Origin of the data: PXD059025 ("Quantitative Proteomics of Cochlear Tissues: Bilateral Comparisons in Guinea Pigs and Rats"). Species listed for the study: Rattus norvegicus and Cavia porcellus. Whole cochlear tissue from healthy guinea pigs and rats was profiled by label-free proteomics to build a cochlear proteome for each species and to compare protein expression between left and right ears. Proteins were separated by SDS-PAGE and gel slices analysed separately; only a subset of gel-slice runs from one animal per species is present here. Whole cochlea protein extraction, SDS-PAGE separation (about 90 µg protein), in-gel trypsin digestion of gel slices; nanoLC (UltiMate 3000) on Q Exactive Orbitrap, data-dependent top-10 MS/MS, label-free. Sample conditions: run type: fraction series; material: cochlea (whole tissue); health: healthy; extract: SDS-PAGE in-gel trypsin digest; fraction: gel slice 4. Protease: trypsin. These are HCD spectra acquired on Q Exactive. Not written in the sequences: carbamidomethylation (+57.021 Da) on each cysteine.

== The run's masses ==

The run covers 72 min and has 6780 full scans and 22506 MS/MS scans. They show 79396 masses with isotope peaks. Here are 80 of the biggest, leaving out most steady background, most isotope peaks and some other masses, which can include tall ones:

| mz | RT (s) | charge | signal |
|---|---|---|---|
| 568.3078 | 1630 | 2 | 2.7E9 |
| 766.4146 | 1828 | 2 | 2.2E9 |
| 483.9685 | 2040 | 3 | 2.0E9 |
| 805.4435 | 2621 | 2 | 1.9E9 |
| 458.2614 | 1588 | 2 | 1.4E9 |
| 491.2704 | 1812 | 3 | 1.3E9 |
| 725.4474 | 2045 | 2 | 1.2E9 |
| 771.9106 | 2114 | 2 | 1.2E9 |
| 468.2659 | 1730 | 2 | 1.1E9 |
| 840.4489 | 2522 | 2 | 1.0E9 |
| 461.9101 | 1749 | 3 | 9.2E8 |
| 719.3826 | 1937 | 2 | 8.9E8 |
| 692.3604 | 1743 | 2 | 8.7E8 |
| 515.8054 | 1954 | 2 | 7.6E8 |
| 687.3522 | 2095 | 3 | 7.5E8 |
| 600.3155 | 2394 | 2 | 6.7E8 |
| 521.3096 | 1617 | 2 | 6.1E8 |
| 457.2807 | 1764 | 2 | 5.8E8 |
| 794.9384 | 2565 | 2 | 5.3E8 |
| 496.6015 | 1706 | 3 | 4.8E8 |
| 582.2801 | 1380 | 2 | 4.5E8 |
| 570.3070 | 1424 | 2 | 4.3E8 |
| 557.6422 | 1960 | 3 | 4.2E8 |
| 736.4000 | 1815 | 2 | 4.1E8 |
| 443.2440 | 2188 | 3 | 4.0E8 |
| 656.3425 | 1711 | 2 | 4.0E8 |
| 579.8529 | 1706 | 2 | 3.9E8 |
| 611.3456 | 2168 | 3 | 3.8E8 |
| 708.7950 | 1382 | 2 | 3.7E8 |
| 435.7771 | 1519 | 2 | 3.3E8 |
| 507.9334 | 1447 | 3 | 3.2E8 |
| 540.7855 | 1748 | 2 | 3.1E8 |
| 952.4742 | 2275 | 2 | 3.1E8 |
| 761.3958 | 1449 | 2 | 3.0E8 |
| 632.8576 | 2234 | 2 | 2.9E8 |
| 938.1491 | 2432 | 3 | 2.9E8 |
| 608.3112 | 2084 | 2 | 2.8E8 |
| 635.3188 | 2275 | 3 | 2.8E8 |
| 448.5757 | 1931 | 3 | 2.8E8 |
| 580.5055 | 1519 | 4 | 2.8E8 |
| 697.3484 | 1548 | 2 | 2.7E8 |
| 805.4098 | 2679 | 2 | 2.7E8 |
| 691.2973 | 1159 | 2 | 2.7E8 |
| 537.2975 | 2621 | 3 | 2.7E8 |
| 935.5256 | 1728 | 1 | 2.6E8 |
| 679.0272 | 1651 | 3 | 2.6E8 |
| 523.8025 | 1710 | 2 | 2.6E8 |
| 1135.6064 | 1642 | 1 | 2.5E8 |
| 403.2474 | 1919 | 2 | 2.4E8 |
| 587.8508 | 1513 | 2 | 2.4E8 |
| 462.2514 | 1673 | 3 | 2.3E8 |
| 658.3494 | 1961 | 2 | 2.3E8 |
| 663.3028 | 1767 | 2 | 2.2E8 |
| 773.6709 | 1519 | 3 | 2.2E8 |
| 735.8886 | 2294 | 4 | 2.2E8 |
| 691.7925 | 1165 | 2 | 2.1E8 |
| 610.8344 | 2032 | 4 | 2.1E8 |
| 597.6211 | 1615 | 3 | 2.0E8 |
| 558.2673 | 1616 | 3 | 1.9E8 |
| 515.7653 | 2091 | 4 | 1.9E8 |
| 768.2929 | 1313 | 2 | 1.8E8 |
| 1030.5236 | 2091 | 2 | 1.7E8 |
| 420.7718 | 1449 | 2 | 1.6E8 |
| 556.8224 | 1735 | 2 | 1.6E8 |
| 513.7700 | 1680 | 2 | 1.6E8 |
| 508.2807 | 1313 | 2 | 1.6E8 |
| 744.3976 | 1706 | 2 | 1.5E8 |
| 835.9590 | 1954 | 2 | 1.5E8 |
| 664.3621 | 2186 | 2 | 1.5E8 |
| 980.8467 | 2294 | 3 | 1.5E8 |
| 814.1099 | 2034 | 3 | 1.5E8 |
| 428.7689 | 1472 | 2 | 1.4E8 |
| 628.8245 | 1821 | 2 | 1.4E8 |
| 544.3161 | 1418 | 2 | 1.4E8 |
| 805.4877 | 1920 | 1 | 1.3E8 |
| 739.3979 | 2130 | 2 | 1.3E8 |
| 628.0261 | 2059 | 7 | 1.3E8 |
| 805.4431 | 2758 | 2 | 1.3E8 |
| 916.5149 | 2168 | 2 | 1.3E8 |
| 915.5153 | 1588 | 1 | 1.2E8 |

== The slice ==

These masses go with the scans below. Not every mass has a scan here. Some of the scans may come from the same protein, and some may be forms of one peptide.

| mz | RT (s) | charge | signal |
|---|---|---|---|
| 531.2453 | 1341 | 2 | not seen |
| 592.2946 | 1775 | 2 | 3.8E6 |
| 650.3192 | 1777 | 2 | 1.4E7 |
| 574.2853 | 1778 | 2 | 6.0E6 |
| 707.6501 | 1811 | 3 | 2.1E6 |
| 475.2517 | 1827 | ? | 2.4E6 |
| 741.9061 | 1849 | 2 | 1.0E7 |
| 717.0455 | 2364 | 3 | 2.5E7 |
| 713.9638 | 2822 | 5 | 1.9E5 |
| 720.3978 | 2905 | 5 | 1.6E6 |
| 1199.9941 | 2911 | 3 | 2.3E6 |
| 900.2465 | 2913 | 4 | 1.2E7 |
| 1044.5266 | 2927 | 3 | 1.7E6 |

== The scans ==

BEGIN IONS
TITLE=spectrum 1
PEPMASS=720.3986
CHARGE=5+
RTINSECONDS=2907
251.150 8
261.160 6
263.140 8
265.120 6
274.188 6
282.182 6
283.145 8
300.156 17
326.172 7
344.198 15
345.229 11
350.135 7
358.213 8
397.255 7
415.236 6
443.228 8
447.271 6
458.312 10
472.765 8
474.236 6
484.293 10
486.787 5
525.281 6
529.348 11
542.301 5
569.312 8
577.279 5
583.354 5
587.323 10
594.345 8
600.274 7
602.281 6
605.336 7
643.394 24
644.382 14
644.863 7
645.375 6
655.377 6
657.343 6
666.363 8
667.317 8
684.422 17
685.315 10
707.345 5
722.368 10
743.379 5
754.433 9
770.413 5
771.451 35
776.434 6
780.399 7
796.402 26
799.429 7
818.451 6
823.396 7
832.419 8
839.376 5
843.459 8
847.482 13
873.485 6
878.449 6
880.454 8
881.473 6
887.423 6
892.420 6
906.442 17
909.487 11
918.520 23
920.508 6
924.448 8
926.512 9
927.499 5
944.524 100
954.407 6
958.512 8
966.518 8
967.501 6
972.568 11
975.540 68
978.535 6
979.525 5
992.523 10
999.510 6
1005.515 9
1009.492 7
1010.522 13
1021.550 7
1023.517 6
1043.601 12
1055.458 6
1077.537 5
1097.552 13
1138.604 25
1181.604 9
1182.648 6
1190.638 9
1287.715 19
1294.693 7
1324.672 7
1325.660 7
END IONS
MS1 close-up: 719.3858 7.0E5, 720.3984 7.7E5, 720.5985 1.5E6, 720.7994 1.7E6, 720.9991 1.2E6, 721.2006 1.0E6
Candidates, best first:
1. LAATTFISQGIPVHLFSDITPTPFVPYTVSHLK: 90%
Peaks accounted for:
397.26	y(3)+
484.29	y(4)+
583.35	y(5)+
847.48	y(7)+
944.52	y(8)+
472.77	y(8)++
1043.60	y(9)+
1190.64	y(10)+
1287.72	y(11)+
1138.60	y(31)+++
605.34	b(6)+
415.24	y(7)-H2O++
926.51	y(8)-H2O+
927.50	y(8)-NH3+
587.32	b(6)-H2O+
1182.65	b(12)-H2O+
300.16	TPT internal
344.20	PFV internal
350.14	FSD internal
443.23	PTPF internal
447.27	IPVH internal
542.30	PTPFV internal
594.35	PVHLF internal

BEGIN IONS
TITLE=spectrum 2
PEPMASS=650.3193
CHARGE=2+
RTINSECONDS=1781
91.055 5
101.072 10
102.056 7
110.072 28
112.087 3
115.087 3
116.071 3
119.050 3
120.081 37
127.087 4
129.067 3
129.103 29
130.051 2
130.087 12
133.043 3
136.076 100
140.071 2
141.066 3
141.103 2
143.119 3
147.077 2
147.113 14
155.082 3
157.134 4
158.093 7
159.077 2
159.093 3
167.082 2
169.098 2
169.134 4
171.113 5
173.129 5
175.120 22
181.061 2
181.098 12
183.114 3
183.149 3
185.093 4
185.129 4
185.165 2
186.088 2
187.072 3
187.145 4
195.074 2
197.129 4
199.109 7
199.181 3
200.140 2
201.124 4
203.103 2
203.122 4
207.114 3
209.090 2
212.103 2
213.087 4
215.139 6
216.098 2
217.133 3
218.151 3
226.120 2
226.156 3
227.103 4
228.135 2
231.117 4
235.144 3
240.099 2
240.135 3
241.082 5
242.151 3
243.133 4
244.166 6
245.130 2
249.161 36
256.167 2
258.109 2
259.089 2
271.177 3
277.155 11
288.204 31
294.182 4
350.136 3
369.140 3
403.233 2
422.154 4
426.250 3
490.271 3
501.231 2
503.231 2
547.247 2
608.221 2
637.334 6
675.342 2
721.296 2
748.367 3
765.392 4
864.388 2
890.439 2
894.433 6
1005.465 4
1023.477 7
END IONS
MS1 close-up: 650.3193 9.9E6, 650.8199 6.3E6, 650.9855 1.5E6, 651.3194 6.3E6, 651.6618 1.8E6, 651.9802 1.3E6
Candidates, best first:
1. YLEEQFSDLR: 99%
Peaks accounted for:
175.12	y(1)+
288.20	y(2)+
403.23	y(3)+
637.33	y(5)+
765.39	y(6)+
894.43	y(7)+
1023.48	y(8)+
277.16	b(2)+
158.09	y(1)-NH3+
271.18	y(2)-NH3+
748.37	y(6)-NH3+
1005.47	y(8)-H2O+
249.16	a(2)+
215.14	LE-CO internal
240.10	EQ-H2O internal
243.13	LE internal
258.11	EQ internal
350.14	FSD internal
101.07	imm(Q)
102.06	imm(E)
112.09	imm(R-NH3)
120.08	imm(F)
136.08	imm(Y)

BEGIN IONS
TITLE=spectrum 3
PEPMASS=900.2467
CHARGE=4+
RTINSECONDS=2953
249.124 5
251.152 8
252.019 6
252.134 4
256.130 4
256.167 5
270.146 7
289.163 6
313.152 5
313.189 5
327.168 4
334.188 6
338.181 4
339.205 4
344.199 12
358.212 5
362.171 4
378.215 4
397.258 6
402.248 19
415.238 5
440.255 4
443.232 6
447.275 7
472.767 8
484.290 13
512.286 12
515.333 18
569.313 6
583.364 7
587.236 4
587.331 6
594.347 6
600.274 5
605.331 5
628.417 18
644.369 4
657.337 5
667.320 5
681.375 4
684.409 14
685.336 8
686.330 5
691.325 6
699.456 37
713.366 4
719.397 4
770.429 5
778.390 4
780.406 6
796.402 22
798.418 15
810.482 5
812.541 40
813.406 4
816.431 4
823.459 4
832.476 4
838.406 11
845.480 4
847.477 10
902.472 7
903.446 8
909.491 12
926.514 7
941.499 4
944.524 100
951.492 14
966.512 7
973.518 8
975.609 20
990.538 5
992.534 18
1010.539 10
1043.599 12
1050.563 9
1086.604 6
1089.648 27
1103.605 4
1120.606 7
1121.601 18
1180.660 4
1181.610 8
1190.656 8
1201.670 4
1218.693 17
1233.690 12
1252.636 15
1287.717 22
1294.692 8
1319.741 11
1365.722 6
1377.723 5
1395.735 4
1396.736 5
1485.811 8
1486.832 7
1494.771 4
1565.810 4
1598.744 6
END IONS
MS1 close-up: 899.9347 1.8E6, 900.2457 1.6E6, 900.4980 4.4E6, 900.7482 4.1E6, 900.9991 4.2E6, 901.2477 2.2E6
Same neutral mass as scan 1, at another charge. Shared peaks include scan 1's y(4)+, y(5)+, y(7)+, y(8)+, y(8)++, y(9)+, y(10)+ and y(11)+.
Candidates, best first:
1. LAATTFISQGIPVHLFSDITPTPFVPYTVSHLK: 90%
Peaks accounted for:
397.26	y(3)+
484.29	y(4)+
583.36	y(5)+
684.41	y(6)+
847.48	y(7)+
944.52	y(8)+
472.77	y(8)++
1043.60	y(9)+
1190.66	y(10)+
1287.72	y(11)+
644.37	y(11)++
1485.81	y(13)+
951.49	y(17)++
256.17	b(3)+
605.33	b(6)+
990.54	b(10)+
1103.61	b(11)+
334.19	y(6)-NH3++
415.24	y(7)-H2O++
926.51	y(8)-H2O+
339.21	b(4)-H2O+
440.26	b(5)-H2O+
587.33	b(6)-H2O+
973.52	b(10)-NH3+
1086.60	b(11)-NH3+
941.50	b(18)-NH3++
338.18	SHL internal
344.20	PFV internal
362.17	PYT internal
443.23	PTPF internal
447.28	IPVH internal
594.35	PVHLF internal
681.38	PVHLFS internal
685.34	PYTVSH internal

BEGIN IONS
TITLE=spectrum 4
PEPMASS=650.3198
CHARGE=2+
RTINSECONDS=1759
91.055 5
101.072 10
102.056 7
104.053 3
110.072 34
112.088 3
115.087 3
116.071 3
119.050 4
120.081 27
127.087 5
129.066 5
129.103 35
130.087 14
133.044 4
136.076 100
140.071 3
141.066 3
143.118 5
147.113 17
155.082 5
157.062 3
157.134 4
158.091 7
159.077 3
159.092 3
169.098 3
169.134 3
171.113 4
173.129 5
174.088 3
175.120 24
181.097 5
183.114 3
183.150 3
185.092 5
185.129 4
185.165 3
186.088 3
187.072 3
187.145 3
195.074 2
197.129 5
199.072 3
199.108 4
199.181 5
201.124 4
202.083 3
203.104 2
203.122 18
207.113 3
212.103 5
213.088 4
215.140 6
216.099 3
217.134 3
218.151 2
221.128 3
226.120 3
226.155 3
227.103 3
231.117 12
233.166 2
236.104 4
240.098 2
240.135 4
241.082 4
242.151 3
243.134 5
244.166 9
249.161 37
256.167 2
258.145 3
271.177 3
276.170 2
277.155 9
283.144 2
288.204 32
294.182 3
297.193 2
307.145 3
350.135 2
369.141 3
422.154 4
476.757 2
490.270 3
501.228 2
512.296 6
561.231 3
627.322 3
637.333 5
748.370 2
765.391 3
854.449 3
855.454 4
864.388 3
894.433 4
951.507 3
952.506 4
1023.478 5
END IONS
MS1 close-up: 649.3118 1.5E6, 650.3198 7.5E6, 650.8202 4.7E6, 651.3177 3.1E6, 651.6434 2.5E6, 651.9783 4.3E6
Same precursor as scan 2 and at about the same time. The peaks in common include that scan's b(2)+, y(1)+, y(2)+, y(5)+, y(6)+, y(7)+ and y(8)+.
Candidates, best first:
1. YLEEQFSDLR: 99%
Peaks accounted for:
175.12	y(1)+
288.20	y(2)+
637.33	y(5)+
765.39	y(6)+
894.43	y(7)+
1023.48	y(8)+
277.16	b(2)+
158.09	y(1)-NH3+
271.18	y(2)-NH3+
748.37	y(6)-NH3+
249.16	a(2)+
350.14	FSD internal
101.07	imm(Q)
102.06	imm(E)
112.09	imm(R-NH3)
120.08	imm(F)
136.08	imm(Y)

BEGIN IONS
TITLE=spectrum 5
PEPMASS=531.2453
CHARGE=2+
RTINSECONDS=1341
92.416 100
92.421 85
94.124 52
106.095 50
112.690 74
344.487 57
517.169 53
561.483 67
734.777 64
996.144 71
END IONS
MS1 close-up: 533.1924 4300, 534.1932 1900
Candidates, best first: no confident match

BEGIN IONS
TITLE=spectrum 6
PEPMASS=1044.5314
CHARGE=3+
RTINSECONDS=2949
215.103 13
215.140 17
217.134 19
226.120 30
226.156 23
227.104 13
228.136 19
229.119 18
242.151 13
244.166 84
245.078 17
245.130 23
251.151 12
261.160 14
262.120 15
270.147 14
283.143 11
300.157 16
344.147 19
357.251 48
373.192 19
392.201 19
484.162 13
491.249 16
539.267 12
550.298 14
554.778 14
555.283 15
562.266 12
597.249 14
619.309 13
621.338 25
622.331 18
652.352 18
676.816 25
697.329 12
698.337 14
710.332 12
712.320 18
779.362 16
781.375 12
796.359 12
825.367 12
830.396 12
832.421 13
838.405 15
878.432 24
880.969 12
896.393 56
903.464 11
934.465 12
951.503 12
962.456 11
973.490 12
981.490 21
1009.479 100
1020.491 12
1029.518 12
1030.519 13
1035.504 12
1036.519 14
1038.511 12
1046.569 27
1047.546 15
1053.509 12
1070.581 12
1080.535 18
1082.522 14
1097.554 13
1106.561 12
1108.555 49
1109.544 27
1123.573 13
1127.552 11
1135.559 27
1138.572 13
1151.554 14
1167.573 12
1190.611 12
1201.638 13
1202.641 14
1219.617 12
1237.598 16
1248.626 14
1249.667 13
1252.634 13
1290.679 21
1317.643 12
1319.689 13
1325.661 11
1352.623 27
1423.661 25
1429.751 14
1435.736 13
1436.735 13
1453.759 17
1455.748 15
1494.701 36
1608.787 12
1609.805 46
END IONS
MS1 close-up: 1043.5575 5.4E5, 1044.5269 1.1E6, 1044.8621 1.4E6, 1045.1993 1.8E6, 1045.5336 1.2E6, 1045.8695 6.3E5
Candidates, best first:
1. ADIIHACDIVEDAAIAYGYNNIQMILPK: 99%
Peaks accounted for:
244.17	y(2)+
357.25	y(3)+
1290.68	y(11)+
1453.76	y(12)+
300.16	b(3)+
550.30	b(5)+
621.34	b(6)+
781.38	b(7)+
896.39	b(8)+
1009.48	b(9)+
1108.56	b(10)+
554.78	b(10)++
1237.60	b(11)+
619.31	b(11)++
1352.62	b(12)+
676.82	b(12)++
1423.66	b(13)+
712.32	b(13)++
1494.70	b(14)+
226.16	y(2)-H2O+
1436.74	y(12)-NH3+
1167.57	y(21)-NH3++
981.49	a(9)+
1038.51	parent-H2O+++
344.15	VED internal
373.19	IQM internal
484.16	HACD internal
555.28	b(10)++ iso1

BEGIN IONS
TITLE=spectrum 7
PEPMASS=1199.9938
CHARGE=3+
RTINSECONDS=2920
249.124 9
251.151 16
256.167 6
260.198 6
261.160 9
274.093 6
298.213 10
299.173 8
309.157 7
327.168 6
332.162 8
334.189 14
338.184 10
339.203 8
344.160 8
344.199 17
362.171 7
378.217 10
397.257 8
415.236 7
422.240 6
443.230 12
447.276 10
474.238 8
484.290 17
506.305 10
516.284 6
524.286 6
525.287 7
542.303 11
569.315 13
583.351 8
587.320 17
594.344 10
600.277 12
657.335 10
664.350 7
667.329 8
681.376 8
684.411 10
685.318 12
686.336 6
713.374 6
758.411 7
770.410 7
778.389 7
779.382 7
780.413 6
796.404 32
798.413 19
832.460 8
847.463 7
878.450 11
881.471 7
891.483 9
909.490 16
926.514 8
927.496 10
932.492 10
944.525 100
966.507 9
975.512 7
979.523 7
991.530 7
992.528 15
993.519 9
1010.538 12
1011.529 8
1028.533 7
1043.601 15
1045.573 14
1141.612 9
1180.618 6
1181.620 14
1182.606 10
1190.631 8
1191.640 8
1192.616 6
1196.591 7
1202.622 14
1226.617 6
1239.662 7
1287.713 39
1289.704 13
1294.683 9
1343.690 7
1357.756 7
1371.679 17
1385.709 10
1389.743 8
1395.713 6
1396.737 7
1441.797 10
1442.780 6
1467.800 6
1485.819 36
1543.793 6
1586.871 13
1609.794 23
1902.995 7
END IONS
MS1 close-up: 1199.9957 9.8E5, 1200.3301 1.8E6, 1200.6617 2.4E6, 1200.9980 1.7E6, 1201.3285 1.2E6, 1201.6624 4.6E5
The same neutral mass as scan 3, at another charge. The peaks in common include scan 3's y(4)+, y(5)+, y(6)+, y(7)+, y(8)+, y(9)+, y(11)+ and y(13)+.
Candidates, best first:
1. LAATTFISQGIPVHLFSDITPTPFVPYTVSHLK: 90%
Peaks accounted for:
260.20	y(2)+
397.26	y(3)+
484.29	y(4)+
583.35	y(5)+
684.41	y(6)+
847.46	y(7)+
944.53	y(8)+
1043.60	y(9)+
1287.71	y(11)+
1485.82	y(13)+
1586.87	y(14)+
256.17	b(3)+
334.19	y(6)-NH3++
415.24	y(7)-H2O++
926.51	y(8)-H2O+
927.50	y(8)-NH3+
1467.80	y(13)-H2O+
1141.61	y(20)-NH3++
1190.63	y(21)-H2O++
1239.66	y(22)-NH3++
339.20	b(4)-H2O+
587.32	b(6)-H2O+
299.17	QGI internal
338.18	SHL internal
344.16	PYT-H2O internal
344.20	PFV internal
362.17	PYT internal
443.23	PTPF internal
447.28	IPVH internal
542.30	PTPFV internal
594.34	PVHLF internal
681.38	PVHLFS internal

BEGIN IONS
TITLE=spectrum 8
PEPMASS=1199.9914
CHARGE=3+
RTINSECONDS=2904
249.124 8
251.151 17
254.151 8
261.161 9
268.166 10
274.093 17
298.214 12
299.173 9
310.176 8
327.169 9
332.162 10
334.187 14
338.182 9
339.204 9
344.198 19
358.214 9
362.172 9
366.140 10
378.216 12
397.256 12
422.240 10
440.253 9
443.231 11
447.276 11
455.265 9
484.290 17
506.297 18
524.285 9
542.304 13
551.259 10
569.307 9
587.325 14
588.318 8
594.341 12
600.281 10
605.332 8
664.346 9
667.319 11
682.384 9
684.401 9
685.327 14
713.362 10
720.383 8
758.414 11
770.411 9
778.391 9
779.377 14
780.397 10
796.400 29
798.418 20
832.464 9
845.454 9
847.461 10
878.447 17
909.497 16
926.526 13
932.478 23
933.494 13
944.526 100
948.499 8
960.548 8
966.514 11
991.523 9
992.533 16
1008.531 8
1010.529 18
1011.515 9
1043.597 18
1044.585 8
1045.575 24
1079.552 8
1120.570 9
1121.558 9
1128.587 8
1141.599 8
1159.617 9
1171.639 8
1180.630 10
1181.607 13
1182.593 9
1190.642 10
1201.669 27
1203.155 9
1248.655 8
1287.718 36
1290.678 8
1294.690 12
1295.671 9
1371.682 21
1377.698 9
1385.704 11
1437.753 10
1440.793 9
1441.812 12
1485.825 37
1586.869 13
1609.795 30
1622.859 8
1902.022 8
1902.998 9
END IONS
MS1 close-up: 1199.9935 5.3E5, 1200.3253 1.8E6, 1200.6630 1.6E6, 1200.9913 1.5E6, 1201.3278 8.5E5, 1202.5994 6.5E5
The same neutral mass as scan 1, at another charge and at about the same time. Shared peaks include scan 1's b(6)+, y(3)+, y(4)+, y(8)+, y(9)+, y(10)+ and y(11)+.
Candidates, best first:
1. LAATTFISQGIPVHLFSDITPTPFVPYTVSHLK: 90%
Peaks accounted for:
397.26	y(3)+
484.29	y(4)+
684.40	y(6)+
847.46	y(7)+
944.53	y(8)+
1043.60	y(9)+
1190.64	y(10)+
1287.72	y(11)+
1485.83	y(13)+
1586.87	y(14)+
1902.02	y(17)+
1440.79	y(26)++
605.33	b(6)+
933.49	b(9)+
334.19	y(6)-NH3++
926.53	y(8)-H2O+
1141.60	y(20)-NH3++
339.20	b(4)-H2O+
440.25	b(5)-H2O+
587.33	b(6)-H2O+
268.17	GIP internal
299.17	QGI internal
338.18	SHL internal
344.20	PFV internal
362.17	PYT internal
443.23	PTPF internal
447.28	IPVH internal
542.30	PTPFV internal
594.34	PVHLF internal

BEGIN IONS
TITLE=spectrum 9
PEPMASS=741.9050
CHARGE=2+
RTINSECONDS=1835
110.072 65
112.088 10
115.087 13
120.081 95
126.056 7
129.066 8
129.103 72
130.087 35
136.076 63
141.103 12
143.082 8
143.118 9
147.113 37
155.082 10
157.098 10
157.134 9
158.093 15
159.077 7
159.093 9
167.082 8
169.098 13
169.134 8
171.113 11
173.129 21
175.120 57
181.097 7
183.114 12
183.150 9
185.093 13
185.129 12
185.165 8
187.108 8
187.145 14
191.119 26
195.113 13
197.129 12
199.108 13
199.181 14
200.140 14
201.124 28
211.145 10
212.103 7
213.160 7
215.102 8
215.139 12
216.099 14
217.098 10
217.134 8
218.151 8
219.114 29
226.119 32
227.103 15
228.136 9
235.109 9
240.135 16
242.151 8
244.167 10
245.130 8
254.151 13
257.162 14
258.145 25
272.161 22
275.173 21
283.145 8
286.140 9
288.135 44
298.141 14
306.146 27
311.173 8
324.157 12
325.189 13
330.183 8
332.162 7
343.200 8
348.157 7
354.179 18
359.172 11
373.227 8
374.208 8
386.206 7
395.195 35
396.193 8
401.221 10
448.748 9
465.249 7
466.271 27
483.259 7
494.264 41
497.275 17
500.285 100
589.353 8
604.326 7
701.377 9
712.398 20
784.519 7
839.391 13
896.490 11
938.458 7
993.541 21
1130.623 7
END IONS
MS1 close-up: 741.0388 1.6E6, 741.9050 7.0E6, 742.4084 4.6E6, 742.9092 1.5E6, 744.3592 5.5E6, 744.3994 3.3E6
Candidates, best first:
1. AFSLAPPEAVPQQK: 99%
Peaks accounted for:
147.11	y(1)+
275.17	y(2)+
500.29	y(4)+
896.49	y(8)+
448.75	y(8)++
993.54	y(9)+
497.28	y(9)++
219.11	b(2)+
306.15	b(3)+
129.10	y(1)-H2O+
130.09	y(1)-NH3+
257.16	y(2)-H2O+
258.15	y(2)-NH3+
386.21	y(3)-NH3+
483.26	y(4)-NH3+
288.14	b(3)-H2O+
401.22	b(4)-H2O+
191.12	a(2)+
254.15	SLA-H2O internal
272.16	SLA internal
298.14	PEA internal
324.16	PPE internal
325.19	VPQ internal
354.18	PQQ internal
395.20	APPE internal
494.26	PPEAV internal
120.08	imm(F)

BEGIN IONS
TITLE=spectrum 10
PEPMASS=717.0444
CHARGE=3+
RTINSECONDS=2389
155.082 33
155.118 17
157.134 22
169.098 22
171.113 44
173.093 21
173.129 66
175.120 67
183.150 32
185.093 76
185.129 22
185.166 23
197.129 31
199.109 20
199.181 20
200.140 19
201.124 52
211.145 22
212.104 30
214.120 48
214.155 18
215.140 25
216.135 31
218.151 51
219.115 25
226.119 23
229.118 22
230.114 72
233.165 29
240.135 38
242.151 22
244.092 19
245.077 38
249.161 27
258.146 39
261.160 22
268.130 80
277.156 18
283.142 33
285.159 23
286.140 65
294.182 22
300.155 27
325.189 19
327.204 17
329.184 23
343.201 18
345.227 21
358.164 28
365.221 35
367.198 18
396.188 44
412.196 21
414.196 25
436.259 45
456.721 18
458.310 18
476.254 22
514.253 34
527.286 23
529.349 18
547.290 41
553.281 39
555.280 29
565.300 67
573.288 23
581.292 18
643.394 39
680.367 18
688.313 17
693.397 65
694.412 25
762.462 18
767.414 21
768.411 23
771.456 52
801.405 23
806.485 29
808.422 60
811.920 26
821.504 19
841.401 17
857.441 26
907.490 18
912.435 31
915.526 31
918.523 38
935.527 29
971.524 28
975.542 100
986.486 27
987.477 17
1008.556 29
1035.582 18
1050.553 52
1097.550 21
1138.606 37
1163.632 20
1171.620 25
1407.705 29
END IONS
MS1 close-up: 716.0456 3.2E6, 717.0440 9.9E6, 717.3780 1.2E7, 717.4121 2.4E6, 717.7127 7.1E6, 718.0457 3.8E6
Candidates, best first: no reliable match

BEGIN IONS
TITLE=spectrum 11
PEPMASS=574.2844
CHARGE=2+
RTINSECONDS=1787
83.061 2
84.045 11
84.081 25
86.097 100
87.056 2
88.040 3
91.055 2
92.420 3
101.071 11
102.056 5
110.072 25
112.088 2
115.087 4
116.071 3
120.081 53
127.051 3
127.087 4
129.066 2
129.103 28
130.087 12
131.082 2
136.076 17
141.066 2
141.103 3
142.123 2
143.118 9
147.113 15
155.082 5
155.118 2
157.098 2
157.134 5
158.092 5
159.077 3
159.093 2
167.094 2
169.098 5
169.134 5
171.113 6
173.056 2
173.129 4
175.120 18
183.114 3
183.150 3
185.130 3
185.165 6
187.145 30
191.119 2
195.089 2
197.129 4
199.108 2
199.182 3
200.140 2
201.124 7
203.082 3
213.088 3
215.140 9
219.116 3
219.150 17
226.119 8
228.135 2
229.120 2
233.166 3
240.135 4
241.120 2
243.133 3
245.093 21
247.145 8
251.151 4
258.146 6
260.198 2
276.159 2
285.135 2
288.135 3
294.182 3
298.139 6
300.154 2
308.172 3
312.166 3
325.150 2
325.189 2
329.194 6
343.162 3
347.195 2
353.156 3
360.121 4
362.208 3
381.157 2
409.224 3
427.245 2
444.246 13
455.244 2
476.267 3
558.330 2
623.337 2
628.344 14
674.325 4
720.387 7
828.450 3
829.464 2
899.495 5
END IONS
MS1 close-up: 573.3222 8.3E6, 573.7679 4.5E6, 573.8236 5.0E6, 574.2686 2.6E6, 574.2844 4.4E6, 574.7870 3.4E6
Candidates, best first:
1. ASDGPPFFPGR: 99%
Peaks accounted for:
175.12	y(1)+
329.19	y(3)+
476.27	y(4)+
623.34	y(5)+
312.17	y(5)++
720.39	y(6)+
409.22	y(7)++
159.08	b(2)+
158.09	y(1)-NH3+
141.07	b(2)-H2O+
131.08	a(2)+
88.04	imm(D)
112.09	imm(R-NH3)
120.08	imm(F)

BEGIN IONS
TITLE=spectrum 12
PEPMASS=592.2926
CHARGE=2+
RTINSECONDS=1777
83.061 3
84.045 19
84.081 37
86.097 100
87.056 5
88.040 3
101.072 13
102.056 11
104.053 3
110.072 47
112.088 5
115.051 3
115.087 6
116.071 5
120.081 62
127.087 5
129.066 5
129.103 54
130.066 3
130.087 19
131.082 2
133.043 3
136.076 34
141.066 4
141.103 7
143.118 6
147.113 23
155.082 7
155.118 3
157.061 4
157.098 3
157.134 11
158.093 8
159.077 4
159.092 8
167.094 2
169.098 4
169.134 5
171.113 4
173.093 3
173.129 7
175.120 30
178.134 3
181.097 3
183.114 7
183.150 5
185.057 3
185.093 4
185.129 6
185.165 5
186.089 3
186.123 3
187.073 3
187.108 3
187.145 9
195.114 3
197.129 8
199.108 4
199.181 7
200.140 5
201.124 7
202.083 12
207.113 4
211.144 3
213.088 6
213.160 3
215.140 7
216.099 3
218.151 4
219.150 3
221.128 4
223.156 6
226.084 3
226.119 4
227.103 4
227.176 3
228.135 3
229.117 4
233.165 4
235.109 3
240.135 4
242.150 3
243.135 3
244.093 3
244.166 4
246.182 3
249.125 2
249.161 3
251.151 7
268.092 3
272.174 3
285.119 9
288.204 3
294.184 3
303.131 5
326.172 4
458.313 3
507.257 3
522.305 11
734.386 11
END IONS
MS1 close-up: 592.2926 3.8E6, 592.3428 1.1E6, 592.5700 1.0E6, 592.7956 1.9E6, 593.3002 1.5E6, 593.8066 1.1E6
Candidates, best first:
1. SNTFPDLAYR: 98%
Peaks accounted for:
175.12	y(1)+
522.31	y(4)+
734.39	y(6)+
202.08	b(2)+
303.13	b(3)+
158.09	y(1)-NH3+
185.06	b(2)-NH3+
285.12	b(3)-H2O+
326.17	PDL internal
86.10	imm(L/I)
87.06	imm(N)
88.04	imm(D)
112.09	imm(R-NH3)
120.08	imm(F)
136.08	imm(Y)

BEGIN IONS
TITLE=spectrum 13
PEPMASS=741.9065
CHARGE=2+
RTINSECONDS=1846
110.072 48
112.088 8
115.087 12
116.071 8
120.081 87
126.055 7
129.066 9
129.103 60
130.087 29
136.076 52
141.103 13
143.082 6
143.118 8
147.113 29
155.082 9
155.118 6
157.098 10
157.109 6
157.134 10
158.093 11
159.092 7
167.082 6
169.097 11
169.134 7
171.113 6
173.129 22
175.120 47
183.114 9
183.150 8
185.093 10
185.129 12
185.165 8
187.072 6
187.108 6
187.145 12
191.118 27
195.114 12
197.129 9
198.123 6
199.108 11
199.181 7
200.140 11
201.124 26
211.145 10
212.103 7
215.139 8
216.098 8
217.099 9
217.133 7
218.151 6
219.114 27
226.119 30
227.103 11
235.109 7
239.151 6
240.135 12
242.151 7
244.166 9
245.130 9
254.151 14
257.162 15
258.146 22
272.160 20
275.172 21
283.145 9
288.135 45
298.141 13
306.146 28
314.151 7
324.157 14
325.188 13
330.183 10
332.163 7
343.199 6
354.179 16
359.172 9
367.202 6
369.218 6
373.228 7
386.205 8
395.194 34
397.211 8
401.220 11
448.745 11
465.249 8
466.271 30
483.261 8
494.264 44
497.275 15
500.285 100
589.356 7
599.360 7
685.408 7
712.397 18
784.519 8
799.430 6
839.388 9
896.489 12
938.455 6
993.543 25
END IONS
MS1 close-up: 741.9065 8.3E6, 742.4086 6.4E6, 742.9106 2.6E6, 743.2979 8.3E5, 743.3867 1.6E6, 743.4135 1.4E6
Same precursor as scan 9 and at about the same time. Shared peaks include that scan's b(3)+, y(1)+, y(2)+, y(4)+, y(8)+, y(8)++, y(9)+ and y(9)++.
Candidates, best first:
1. AFSLAPPEAVPQQK: 99%
Peaks accounted for:
147.11	y(1)+
275.17	y(2)+
500.29	y(4)+
599.36	y(5)+
799.43	y(7)+
896.49	y(8)+
448.75	y(8)++
993.54	y(9)+
497.28	y(9)++
219.11	b(2)+
306.15	b(3)+
129.10	y(1)-H2O+
130.09	y(1)-NH3+
257.16	y(2)-H2O+
258.15	y(2)-NH3+
386.21	y(3)-NH3+
483.26	y(4)-NH3+
288.14	b(3)-H2O+
401.22	b(4)-H2O+
191.12	a(2)+
254.15	SLA-H2O internal
272.16	SLA internal
298.14	PEA internal
324.16	PPE internal
325.19	VPQ internal
354.18	PQQ internal
395.19	APPE internal
397.21	PEAV internal
494.26	PPEAV internal
120.08	imm(F)

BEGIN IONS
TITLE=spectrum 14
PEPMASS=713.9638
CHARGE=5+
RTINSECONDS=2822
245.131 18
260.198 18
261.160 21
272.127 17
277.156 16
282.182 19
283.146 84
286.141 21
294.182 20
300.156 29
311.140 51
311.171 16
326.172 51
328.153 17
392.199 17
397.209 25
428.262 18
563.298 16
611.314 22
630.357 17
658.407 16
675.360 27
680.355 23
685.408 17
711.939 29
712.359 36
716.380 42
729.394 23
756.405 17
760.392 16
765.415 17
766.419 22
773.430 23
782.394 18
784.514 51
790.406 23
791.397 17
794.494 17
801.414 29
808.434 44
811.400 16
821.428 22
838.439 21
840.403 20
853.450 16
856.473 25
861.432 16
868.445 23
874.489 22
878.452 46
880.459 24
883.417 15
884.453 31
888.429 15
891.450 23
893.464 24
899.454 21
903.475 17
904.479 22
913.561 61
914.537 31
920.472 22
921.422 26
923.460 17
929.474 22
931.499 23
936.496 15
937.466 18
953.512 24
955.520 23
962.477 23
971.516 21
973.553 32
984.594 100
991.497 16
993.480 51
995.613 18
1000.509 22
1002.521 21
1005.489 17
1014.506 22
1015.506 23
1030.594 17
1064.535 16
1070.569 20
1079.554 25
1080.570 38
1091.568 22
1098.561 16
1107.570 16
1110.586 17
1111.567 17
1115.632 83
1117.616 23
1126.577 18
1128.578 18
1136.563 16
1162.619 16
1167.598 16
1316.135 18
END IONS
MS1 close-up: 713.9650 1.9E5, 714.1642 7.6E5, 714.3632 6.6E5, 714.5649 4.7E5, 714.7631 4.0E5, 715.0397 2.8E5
Candidates, best first:
1. LQFLAGCFGLGTVGYTGAKGESGRLHHYQDGIR: 50%
Peaks accounted for:
888.43	y(7)+
991.50	y(18)++
801.41	y(22)+++
630.36	b(6)+
790.41	b(7)+
937.47	b(8)+
1107.57	b(10)+
971.52	b(19)++
1064.54	b(21)++
1136.56	b(23)++
893.46	b(26)+++
993.48	b(28)+++
286.14	y(5)-NH3++
868.45	y(15)-NH3++
903.48	y(16)-H2O++
962.48	b(19)-H2O++

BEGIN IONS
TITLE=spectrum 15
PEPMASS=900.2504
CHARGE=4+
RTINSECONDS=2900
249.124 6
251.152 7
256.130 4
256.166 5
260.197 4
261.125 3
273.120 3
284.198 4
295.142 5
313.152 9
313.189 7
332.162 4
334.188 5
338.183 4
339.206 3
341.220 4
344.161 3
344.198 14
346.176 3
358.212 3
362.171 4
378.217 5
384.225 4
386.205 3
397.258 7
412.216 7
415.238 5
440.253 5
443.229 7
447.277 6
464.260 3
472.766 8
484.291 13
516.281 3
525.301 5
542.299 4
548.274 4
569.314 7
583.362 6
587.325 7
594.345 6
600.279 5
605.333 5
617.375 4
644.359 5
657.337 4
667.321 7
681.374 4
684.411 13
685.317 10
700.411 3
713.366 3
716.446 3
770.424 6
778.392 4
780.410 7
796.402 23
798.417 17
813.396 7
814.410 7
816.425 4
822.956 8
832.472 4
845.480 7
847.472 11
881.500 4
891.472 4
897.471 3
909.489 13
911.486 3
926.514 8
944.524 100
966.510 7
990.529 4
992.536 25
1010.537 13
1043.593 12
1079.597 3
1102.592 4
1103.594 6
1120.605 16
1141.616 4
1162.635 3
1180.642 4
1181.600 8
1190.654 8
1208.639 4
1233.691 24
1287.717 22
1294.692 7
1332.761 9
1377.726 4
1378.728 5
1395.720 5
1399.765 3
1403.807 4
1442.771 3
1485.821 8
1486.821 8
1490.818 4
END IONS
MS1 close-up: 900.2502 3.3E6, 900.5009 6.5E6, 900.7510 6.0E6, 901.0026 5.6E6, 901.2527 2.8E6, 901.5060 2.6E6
The same neutral mass as scan 7, in a different charge state and at about the same time. Recurring here: that scan's y(4)+, y(5)+, y(6)+, y(7)+, y(8)+, y(9)+, y(11)+ and y(13)+.
Candidates, best first:
1. LAATTFISQGIPVHLFSDITPTPFVPYTVSHLK: 90%
Peaks accounted for:
260.20	y(2)+
397.26	y(3)+
484.29	y(4)+
583.36	y(5)+
684.41	y(6)+
847.47	y(7)+
944.52	y(8)+
472.77	y(8)++
1043.59	y(9)+
1190.65	y(10)+
1287.72	y(11)+
644.36	y(11)++
1485.82	y(13)+
256.17	b(3)+
605.33	b(6)+
990.53	b(10)+
415.24	y(7)-H2O++
926.51	y(8)-H2O+
339.21	b(4)-H2O+
440.25	b(5)-H2O+
587.33	b(6)-H2O+
700.41	b(7)-H2O+
273.12	SQG internal
334.19	PVH internal
338.18	SHL internal
344.16	PYT-H2O internal
344.20	PFV internal
346.18	TPF internal
362.17	PYT internal
386.21	ISQG internal
443.23	PTPF internal
447.28	IPVH internal
542.30	PTPFV internal
548.27	PYTVS internal
594.35	PVHLF internal
681.37	PVHLFS internal
1486.82	y(13)+ iso1
Probable co-eluting peptide: GVPGSAVLQFEVELLSR (2+, m/z 901.00): y(7)+ 845.48, y(9)+ 1120.61, y(10)+ 1233.69, y(11)+ 1332.76

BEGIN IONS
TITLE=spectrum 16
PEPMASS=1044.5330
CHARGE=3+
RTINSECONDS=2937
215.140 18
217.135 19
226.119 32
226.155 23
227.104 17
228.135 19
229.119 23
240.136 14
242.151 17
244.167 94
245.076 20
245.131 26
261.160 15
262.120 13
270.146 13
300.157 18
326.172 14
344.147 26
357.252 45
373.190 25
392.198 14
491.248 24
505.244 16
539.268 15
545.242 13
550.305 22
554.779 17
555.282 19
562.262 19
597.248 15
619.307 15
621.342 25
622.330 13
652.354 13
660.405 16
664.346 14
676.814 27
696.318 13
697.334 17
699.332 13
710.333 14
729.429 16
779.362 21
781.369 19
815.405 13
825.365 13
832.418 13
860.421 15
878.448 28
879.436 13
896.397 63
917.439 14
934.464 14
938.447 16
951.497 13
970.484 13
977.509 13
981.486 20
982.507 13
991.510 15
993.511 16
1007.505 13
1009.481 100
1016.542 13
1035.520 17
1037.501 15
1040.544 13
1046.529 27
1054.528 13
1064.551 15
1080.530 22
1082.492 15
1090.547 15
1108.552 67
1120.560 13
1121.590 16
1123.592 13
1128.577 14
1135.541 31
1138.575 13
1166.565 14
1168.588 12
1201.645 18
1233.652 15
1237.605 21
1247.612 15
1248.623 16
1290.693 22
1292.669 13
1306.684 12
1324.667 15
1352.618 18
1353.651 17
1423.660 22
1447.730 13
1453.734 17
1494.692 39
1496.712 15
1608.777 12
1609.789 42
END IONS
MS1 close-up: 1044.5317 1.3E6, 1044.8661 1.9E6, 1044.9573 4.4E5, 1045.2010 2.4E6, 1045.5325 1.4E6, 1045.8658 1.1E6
The same precursor as scan 6 and at about the same time. Shared peaks include that scan's b(10)++, b(12)+, b(12)++, b(13)+, b(14)+, y(2)+, y(3)+ and y(11)+.
Candidates, best first:
1. ADIIHACDIVEDAAIAYGYNNIQMILPK: 99%
Peaks accounted for:
244.17	y(2)+
357.25	y(3)+
729.43	y(6)+
1290.69	y(11)+
982.51	y(26)+++
300.16	b(3)+
550.31	b(5)+
621.34	b(6)+
781.37	b(7)+
896.40	b(8)+
1009.48	b(9)+
505.24	b(9)++
1108.55	b(10)+
554.78	b(10)++
1352.62	b(12)+
676.81	b(12)++
1423.66	b(13)+
1494.69	b(14)+
226.16	y(2)-H2O+
1247.61	y(22)-NH3++
1090.55	b(10)-H2O+
981.49	a(9)+
344.15	VED internal
373.19	IQM internal
555.28	b(10)++ iso1

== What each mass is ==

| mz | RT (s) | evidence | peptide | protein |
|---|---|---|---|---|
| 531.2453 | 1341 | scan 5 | unknown | - |
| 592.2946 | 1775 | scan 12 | SNTFPDLAYR | FARSB |
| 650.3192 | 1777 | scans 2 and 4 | YLEEQFSDLR | PGM2 |
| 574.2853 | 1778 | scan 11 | ASDGPPFFPGR | FARSB |
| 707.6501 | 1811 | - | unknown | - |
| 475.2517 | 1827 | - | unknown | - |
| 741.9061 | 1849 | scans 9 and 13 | AFSLAPPEAVPQQK | PGM2 |
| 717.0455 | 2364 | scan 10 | unknown | - |
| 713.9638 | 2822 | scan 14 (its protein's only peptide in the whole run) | LQFLAGCFGLGTVGYTGAKGESGRLHHYQDGIR (uncertain) | Herc1, if the peptide is right (rests on one peptide) |
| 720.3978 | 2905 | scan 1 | LAATTFISQGIPVHLFSDITPTPFVPYTVSHLK | PGM2 |
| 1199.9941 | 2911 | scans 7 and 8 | LAATTFISQGIPVHLFSDITPTPFVPYTVSHLK | PGM2 |
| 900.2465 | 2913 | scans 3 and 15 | LAATTFISQGIPVHLFSDITPTPFVPYTVSHLK | PGM2 |
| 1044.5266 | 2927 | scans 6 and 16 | ADIIHACDIVEDAAIAYGYNNIQMILPK | FARSB |

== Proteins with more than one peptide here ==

- Scans 1, 2, 3, 4, 7, 8, 9, 13 and 15: 3 peptides of Phosphoglucomutase 2 (PGM2, H0VP49). These scans cover residues 90-99, 125-157 and 271-284 of its 614 residues.
- Scans 6, 11, 12 and 16: 3 peptides of Phenylalanine--tRNA ligase beta subunit (FARSB, A0A286XI98). These scans cover residues 321-330, 381-408 and 562-572 of its 614 residues.